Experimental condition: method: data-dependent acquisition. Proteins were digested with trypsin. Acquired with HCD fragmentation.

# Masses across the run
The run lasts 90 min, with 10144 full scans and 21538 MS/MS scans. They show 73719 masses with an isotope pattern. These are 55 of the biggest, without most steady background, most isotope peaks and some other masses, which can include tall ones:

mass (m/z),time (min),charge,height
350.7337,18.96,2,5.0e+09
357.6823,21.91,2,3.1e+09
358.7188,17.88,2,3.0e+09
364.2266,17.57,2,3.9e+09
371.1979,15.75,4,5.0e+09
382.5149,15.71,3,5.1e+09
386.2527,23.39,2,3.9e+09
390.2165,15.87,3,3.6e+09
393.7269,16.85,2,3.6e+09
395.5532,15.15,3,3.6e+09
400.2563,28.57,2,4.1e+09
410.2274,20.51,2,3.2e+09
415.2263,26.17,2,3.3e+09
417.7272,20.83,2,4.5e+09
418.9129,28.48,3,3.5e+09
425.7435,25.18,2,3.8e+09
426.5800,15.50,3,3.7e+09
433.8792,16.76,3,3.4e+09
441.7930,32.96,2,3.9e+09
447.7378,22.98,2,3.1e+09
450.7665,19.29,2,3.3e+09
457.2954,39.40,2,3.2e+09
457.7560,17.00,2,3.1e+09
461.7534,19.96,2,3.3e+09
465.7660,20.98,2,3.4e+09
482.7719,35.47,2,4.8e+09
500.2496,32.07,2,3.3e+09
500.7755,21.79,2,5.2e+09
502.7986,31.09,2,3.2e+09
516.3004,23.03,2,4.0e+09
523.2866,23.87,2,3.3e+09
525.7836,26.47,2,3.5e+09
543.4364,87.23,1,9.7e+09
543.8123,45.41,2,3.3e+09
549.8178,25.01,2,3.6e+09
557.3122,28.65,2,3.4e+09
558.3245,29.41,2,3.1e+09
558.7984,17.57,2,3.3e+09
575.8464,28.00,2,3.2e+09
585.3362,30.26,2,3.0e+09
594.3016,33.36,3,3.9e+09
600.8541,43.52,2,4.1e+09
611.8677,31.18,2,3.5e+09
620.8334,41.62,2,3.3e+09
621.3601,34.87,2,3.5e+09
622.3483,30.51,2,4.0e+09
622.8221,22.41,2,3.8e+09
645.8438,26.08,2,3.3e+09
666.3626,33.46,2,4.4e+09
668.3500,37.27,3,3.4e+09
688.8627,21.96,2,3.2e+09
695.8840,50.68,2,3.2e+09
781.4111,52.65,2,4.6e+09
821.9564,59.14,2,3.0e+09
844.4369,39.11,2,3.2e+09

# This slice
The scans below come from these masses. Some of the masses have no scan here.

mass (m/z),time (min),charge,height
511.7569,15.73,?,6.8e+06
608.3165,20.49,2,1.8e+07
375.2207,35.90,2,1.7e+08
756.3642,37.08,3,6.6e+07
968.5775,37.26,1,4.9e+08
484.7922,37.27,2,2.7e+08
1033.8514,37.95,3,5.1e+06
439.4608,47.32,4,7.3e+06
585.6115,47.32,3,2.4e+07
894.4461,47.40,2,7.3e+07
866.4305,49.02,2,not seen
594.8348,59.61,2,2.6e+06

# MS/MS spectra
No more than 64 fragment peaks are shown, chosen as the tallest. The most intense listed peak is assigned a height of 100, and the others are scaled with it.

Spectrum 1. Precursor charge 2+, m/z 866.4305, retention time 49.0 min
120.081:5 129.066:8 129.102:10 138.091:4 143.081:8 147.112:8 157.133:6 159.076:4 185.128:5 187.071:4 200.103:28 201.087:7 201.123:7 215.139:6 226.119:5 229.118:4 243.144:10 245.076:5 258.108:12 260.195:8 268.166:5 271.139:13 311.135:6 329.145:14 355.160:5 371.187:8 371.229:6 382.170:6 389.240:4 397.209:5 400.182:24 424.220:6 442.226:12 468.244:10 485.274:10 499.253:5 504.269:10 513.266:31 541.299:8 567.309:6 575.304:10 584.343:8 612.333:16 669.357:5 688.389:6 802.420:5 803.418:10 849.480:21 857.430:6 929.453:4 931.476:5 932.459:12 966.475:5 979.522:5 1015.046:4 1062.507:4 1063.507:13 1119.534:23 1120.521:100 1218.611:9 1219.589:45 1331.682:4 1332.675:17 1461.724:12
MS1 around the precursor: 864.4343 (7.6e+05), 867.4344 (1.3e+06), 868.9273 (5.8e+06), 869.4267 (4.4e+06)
Identified fragments: y1 +K = 147.112; y2 +I = 260.195; y3 +Q[Deamidated] = 389.240; y4 +D = 504.269; y5 +A = 575.304; y6 +L = 688.389; y7 +D = 803.418; y8 +E = 932.459; y9 +M = 1063.507; y10 +G = 1120.521; y11 +V = 1219.589; y12 +L = 1332.675; y13 +E = 1461.724; b2 +AA = 143.081; b3 +G = 200.103; b4 +A = 271.139; b5 +E = 400.182; b6 +L = 513.266; b7 +V = 612.333; b8 +G = 669.357; b10 +ME = 929.453; y1-H2O = 129.102; y3-H2O = 371.229; b5-H2O = 382.170; a4 = 243.144; a6 = 485.274; a7 = 584.343; precursor-H2O(2+) = 857.430; int(AG) = 129.066; int(LA-CO) = 157.133; int(AD-CO) = 159.076; int(LA) = 185.128; int(AD) = 187.071; int(AE) = 201.087; int(DL-CO) = 201.123; int(DL) = 229.118; int(ED) = 245.076; int(GAE) = 258.108; int(AGAE) = 329.145
First choice: AAGAELVGMEDLADQ[Deamidated]IK, probability 99%

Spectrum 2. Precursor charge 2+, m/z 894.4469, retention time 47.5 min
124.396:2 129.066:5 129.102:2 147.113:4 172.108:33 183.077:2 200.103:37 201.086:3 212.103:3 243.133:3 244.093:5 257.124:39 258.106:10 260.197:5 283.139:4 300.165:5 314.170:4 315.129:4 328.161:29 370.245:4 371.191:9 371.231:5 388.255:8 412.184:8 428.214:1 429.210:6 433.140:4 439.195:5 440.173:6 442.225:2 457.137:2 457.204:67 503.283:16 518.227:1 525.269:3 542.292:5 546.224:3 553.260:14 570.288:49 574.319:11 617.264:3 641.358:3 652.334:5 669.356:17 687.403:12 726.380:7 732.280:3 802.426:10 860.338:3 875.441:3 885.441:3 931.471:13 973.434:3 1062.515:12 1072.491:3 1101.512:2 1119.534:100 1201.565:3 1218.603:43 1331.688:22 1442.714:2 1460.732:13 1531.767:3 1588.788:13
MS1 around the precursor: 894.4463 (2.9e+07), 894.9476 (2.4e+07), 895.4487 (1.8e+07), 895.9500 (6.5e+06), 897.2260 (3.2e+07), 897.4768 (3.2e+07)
Compared with scan 1, this peptide measures about 56.03 Da heavier. Shared peaks include that scan's y1 and y2. Shifted by that mass: scan 1's y9 to 1119.534 (y10 here).
Identified fragments: y1 +K = 147.113; y2 +I = 260.197; y3 +Q = 388.255; y4 +D = 503.283; y5 +A = 574.319; y6 +L = 687.403; y7 +D = 802.426; y8 +E = 931.471; y9 +M = 1062.515; y10 +G = 1119.534; y11 +V = 1218.603; y12 +L = 1331.688; y13 +E = 1460.732; y14 +A = 1531.767; y15 +G = 1588.788; b1 +[Carbamidomethyl]-A = 129.066; b2 +A = 200.103; b3 +G = 257.124; b4 +A = 328.161; b5 +E = 457.204; b6 +L = 570.288; b7 +V = 669.356; b8 +G = 726.380; y1-H2O = 129.102; y3-H2O = 370.245; y3-NH3 = 371.231; y13-H2O = 1442.714; b5-H2O = 439.195; a2 = 172.108; a4 = 300.165; a5 = 429.210; a6 = 542.292; a7 = 641.358; precursor-H2O(2+) = 885.441; int(AE-H2O) = 183.077; int(AE) = 201.086; int(EL) = 243.133; int(DQ) = 244.093; int(GAE) = 258.106; int(AEL) = 314.170; int(ADQ) = 315.129; int(GAEL) = 371.191; int(LADQ) = 428.214; int(GMED) = 433.140
First choice: [Carbamidomethyl]-AAGAELVGMEDLADQIK, probability 75%

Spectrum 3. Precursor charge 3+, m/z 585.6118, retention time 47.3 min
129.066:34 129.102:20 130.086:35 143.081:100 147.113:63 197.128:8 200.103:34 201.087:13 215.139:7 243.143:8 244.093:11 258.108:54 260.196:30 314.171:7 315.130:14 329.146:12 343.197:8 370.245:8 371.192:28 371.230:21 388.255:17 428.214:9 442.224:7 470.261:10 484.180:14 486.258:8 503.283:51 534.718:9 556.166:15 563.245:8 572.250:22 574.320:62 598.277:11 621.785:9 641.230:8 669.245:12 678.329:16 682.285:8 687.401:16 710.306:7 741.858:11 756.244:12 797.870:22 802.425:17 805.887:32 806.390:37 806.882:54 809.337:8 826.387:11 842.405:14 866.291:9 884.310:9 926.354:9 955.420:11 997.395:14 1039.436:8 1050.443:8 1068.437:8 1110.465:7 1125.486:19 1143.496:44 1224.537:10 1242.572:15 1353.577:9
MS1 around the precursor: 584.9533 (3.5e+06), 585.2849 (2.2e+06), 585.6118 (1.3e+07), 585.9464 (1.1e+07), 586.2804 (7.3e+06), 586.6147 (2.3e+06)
Against scan 1, the neutral mass is about 22.97 Da heavier. Recurring here: that scan's b2, b3, y1 and y2. Shifted by that mass: scan 1's y8 to 955.420, y10 to 1143.496, y11 to 1242.572.
Identified fragments: y1 +K = 147.113; y2 +I = 260.196; y3 +Q = 388.255; y4 +D = 503.283; y5 +A = 574.320; y6 +L = 687.401; y7 +D = 802.425; y8 +E[Cation:Al] = 955.420; y10 +GM = 1143.496; y10(2+) = 572.250; y11 +V = 1242.572; y11(2+) = 621.785; y12(2+) +L = 678.329; y15(2+) +GAE = 806.882; y16(2+) +A = 842.405; b2 +AA = 143.081; b3 +G = 200.103; b11 = 1068.437; y1-H2O = 129.102; y1-NH3 = 130.086; y3-H2O = 370.245; y3-NH3 = 371.230; y4-NH3 = 486.258; y4-H2O(2+) = 243.143; y10-H2O = 1125.486; y10-H2O(2+) = 563.245; y11-H2O = 1224.537; y15-H2O(2+) = 797.870; int(AG) = 129.066; int(AE) = 201.087; int(DQ) = 244.093; int(GAE) = 258.108; int(AEL) = 314.171; int(ADQ) = 315.130; int(AGAE) = 329.146; int(GAEL) = 371.192; int(LADQ) = 428.214
First choice: AAGAELVGMEDLADQIK + an aluminium ion in place of three protons (+23.958 Da) (site open), probability 90%

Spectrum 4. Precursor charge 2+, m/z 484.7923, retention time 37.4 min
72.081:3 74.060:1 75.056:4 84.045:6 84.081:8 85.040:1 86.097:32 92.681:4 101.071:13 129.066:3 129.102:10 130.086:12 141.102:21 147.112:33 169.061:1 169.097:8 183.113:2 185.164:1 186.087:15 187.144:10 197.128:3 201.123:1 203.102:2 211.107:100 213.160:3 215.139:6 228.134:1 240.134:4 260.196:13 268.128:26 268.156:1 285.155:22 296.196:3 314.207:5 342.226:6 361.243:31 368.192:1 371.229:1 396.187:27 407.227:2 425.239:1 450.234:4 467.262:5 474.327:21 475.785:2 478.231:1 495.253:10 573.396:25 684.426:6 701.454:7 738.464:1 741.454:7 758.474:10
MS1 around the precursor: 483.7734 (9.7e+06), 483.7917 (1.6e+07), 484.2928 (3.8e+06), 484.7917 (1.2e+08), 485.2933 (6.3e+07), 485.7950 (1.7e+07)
Identified fragments: y1 +K = 147.112; y2 +I = 260.196; y3 +T = 361.243; y4 +I = 474.327; y5 +V = 573.396; y6 +Q = 701.454; y7 +G = 758.474; b2 +ID[Dehydrated] = 211.107; b3 +G = 268.128; b4 +Q = 396.187; b5 +V = 495.253; y1-H2O = 129.102; y1-NH3 = 130.086; y6-NH3 = 684.426; y6-H2O(2+) = 342.226; y7-NH3 = 741.454; y7-NH3(2+) = 371.229; b5-NH3 = 478.231; a2 = 183.113; a3 = 240.134; a4 = 368.192; a5 = 467.262; precursor-H2O(2+) = 475.785; int(VI-CO) = 185.164; int(GQ) = 186.087; int(IT-CO) = 187.144; int(IT-H2O) = 197.128; int(VI) = 213.160; int(IT) = 215.139; int(QV) = 228.134; int(GQV) = 285.155; int(VIT-H2O) = 296.196; int(VIT) = 314.207; imm V = 72.081; imm T = 74.060; imm Q-NH3 = 84.045; imm K-NH3 = 84.081; imm L/I = 86.097; imm Q = 101.071
First choice: ID[Dehydrated]GQVITIK, probability 90%

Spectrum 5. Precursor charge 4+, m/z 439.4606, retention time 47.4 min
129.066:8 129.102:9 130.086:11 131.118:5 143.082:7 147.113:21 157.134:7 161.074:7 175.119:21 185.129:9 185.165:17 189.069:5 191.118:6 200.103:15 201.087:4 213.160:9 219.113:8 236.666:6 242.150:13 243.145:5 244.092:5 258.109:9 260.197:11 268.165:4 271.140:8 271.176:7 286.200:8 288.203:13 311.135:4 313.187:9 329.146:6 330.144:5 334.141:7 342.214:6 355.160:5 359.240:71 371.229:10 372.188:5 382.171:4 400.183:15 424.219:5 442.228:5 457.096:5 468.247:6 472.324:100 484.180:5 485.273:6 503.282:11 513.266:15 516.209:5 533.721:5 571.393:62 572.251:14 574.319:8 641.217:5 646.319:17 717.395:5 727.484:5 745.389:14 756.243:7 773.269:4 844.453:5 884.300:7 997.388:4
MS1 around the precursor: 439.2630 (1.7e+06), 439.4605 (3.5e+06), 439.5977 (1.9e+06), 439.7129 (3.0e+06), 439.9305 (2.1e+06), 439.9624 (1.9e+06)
The same neutral mass as scan 3, in a different charge state and at about the same time. A modification may sit on another residue here, which would move the fragments between the two sites. The peaks in common include that scan's b2, b3, y1, y2, y4, y5 and y10(2+).
Identified fragments: y1 +K = 147.113; y2 +I = 260.197; y4 +DQ = 503.282; y5 +A = 574.319; y10(2+) = 572.251; b2 +AA = 143.082; b3 +G = 200.103; b4 +A = 271.140; b5 +E = 400.183; b6 +L = 513.266; y1-H2O = 129.102; y1-NH3 = 130.086; y3-NH3 = 371.229; y4-H2O = 485.273; b5-H2O = 382.171; a4 = 243.145; a5 = 372.188; int(GAE) = 258.109; int(AGAE) = 329.146; int(GMED[Cation:Al]) = 457.096
First choice: AAGAELVGMEDLADQIK plus an aluminium ion in place of three protons (+23.958 Da), site not determined, probability 90%

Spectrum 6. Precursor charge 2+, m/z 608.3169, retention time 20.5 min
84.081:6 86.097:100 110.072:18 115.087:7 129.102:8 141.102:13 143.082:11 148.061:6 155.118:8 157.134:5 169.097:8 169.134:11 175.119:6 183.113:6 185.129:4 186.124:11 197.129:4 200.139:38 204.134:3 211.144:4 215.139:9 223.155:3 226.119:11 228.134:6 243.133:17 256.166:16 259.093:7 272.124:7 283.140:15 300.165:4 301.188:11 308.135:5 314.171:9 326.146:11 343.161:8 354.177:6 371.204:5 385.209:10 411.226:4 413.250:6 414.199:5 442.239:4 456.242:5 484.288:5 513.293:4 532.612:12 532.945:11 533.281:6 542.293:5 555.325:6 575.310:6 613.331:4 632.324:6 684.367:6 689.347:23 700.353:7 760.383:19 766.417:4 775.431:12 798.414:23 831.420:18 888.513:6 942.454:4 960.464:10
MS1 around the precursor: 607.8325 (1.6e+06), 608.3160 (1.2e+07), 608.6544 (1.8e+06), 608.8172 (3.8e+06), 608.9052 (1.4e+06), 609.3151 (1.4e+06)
Identified fragments: y1 +E = 148.061; y5 = 632.324; y6 +G = 689.347; y7 +A = 760.383; y8 +A = 831.420; y9 +E = 960.464; b2 +AA = 143.082; b3 +I = 256.166; b4 +E = 385.209; b5 +A = 456.242; y2-H2O = 259.093; y9-H2O = 942.454; a2 = 115.087; int(EAA) = 272.124; int(GGK[Carbamidomethyl]) = 300.165; int(AIE) = 314.171; int(AGGK[Carbamidomethyl]) = 371.204; int(GGK[Carbamidomethyl]I) = 413.250; imm L/I = 86.097
First choice: AAIEAAGGK[Carbamidomethyl]IEE, probability 70%

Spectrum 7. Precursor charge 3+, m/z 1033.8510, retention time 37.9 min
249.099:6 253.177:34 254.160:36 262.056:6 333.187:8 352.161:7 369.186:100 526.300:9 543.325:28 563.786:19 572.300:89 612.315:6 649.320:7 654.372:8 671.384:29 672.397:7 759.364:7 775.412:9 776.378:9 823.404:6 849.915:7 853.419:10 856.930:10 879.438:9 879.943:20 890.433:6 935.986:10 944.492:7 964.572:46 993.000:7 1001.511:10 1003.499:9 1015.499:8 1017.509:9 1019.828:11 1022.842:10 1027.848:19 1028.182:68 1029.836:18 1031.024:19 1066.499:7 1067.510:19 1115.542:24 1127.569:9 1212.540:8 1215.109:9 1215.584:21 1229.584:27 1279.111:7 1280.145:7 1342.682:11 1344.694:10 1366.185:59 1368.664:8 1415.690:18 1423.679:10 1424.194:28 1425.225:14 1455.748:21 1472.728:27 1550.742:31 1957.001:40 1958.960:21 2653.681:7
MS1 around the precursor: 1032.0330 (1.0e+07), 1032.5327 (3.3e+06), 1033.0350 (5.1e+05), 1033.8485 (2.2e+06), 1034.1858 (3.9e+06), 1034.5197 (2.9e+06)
Identified fragments: y3 +GTR = 333.187; y5 +PI = 543.325; y6 +Q = 671.384; y9 +NSE = 1001.511; y10 +N = 1115.542; y11 +N = 1229.584; y12 +L = 1342.682; y13 +I = 1455.748; y25(2+) = 1366.185; y26(2+) +D = 1423.679; b2 +RP = 254.160; b3 +D = 369.186; b6 +GSV = 612.315; b10(2+) = 572.300; b16(2+) = 879.438; b17(2+) +L = 935.986; b18(2+) +N = 993.000; b23(2+) = 1279.111; y5-NH3 = 526.300; y11-NH3 = 1212.540; b3-NH3 = 352.161; b10-NH3(2+) = 563.786; b12-NH3(2+) = 649.320; b13-NH3 = 1368.664; precursor-H2O(3+) = 1027.848; precursor-NH3(3+) = 1028.182
First choice: RPDGSVIRFDGNAC[Carbamidomethyl]VILNNNSEQPIGTR, probability 45% / RPDGSVIRFDGNAC[Carbamidomethyl]VLLNNNSEQPIGTR, probability 45%

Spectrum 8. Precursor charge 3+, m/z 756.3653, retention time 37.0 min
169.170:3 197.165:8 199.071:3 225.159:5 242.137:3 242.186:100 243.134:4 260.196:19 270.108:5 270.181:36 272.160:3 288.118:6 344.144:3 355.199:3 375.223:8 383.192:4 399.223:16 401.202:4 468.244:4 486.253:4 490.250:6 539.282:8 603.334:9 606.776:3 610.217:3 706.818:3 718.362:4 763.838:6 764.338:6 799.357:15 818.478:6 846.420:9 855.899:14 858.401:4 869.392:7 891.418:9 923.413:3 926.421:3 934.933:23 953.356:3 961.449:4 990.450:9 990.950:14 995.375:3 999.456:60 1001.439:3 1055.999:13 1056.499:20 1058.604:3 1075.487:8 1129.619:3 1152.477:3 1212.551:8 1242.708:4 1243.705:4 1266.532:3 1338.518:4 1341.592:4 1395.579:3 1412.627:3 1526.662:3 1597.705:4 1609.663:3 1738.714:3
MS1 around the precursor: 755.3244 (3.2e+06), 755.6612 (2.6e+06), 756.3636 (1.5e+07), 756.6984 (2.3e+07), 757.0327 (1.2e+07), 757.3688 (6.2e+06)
Identified fragments: y2 +LK = 260.196; y3 +D = 375.223; y4 +D = 490.250; y5 +I = 603.334; y6 +D = 718.362; y8 +GA = 846.420; y9 +D = 961.449; y10 +N = 1075.487; y11 +H = 1212.551; y11(2+) = 606.776; y12 +E = 1341.592; y13 +A = 1412.627; y13(2+) = 706.818; y14 +N = 1526.662; y14(2+) = 763.838; y15 +A = 1597.705; y15(2+) = 799.357; y16(2+) +I = 855.899; y17(2+) +A = 891.418; y18(2+) +S = 934.933; y19(2+) +E = 999.456; y20(2+) +L = 1055.999; b2 +[Carbamidomethyl]-VL = 270.181; b3 +E = 399.223; b4 +S = 486.253; y18-NH3(2+) = 926.421; y19-H2O(2+) = 990.450; y19-NH3(2+) = 990.950; b4-H2O = 468.244; b5-H2O = 539.282; a2 = 242.186; int(LE) = 243.134; int(ESA-H2O) = 270.108; int(SAI) = 272.160; int(ESA) = 288.118; int(DID) = 344.144; int(LESA) = 401.202; y14(2+) isotope = 764.338; y20(2+) isotope = 1056.499
First choice: [Carbamidomethyl]-VLESAIANAEHNDGADIDDLK, probability 75%

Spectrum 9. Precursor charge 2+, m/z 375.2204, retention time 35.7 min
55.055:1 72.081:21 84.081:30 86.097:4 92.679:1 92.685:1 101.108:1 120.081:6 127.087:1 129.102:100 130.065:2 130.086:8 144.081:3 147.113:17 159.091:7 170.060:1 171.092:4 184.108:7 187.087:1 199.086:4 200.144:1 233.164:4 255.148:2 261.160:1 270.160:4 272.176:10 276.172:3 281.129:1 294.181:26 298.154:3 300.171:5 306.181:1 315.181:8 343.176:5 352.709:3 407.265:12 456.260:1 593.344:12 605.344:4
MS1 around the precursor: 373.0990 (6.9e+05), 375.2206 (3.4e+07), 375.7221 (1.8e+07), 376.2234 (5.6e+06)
Identified fragments: y1 +K = 147.113; y1-H2O = 129.102; y1-NH3 = 130.086; b3-H2O = 315.181; a1 = 101.108; imm K-NH3 = 84.081; imm F = 120.081
First choice: KGFAAAGK, probability 60%

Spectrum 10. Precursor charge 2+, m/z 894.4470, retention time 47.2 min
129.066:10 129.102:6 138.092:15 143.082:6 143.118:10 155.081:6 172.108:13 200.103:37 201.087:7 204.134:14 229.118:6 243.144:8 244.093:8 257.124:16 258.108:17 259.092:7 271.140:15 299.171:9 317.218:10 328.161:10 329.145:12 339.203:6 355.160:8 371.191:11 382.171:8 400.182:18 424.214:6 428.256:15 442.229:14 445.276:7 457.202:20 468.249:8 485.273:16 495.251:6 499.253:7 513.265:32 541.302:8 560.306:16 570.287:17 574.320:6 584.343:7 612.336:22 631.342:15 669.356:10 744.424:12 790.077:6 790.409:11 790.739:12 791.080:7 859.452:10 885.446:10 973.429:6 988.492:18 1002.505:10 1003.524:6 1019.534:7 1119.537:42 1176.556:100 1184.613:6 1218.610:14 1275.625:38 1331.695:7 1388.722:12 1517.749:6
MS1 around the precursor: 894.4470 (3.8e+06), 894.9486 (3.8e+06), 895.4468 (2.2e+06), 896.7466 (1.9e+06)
Identified fragments: -
First choice: not identified

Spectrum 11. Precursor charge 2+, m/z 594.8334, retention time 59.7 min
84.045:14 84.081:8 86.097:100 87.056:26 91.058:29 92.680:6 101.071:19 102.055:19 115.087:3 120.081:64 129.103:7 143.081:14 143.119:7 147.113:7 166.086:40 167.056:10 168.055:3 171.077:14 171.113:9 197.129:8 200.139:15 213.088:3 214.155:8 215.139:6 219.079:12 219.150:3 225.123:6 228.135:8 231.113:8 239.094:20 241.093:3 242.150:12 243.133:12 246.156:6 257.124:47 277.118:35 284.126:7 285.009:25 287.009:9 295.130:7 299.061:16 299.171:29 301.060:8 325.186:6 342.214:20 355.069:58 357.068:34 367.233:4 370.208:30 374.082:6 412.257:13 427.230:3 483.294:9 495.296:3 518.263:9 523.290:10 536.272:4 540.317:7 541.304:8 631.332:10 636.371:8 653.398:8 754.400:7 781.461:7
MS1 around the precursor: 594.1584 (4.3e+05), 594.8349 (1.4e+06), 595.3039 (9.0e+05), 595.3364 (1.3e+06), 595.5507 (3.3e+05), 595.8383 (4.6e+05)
Identified fragments: y1 +F = 166.086; y2 +E = 295.130; y4 +QI = 536.272; b2 +AA = 143.081; b3 +N = 257.124; b4 +I = 370.208; b5 +I = 483.294; b6 +G = 540.317; b7 +I = 653.398; b8 +Q = 781.461; y2-H2O = 277.118; y4-H2O = 518.263; b6-NH3 = 523.290; b7-NH3 = 636.371; a2 = 115.087; a4 = 342.214; int(IG-CO) = 143.119; int(IG) = 171.113; int(NI-CO) = 200.139; int(IQ-CO) = 214.155; int(IE-CO) = 215.139; int(IE-H2O) = 225.123; int(NI) = 228.135; int(IQ) = 242.150; int(IE) = 243.133; int(ANI) = 299.171; int(ANII) = 412.257; imm E-H2O = 84.045; imm L/I = 86.097; imm N = 87.056; imm Q = 101.071; imm E = 102.055; imm F = 120.081
First choice: AANIIGIQIEF, probability 99%

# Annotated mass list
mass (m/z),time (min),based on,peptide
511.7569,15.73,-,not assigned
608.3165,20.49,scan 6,AAIEAAGGK[Carbamidomethyl]IEE (uncertain)
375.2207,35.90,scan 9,KGFAAAGK (uncertain)
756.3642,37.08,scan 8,[Carbamidomethyl]-VLESAIANAEHNDGADIDDLK (uncertain)
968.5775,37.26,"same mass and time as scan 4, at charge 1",ID[Dehydrated]GQVITIK
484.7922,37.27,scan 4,ID[Dehydrated]GQVITIK
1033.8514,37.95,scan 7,RPDGSVIRFDGNAC[Carbamidomethyl]VILNNNSEQPIGTR (I or L uncertain)
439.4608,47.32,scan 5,"AAGAELVGMEDLADQIK, carrying an aluminium ion in place of three protons (+23.958 Da) at an undetermined site"
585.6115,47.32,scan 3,"AAGAELVGMEDLADQIK plus an aluminium ion in place of three protons (+23.958 Da), site not determined"
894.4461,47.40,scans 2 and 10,[Carbamidomethyl]-AAGAELVGMEDLADQIK (uncertain)
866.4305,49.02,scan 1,AAGAELVGMEDLADQ[Deamidated]IK
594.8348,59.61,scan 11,AANIIGIQIEF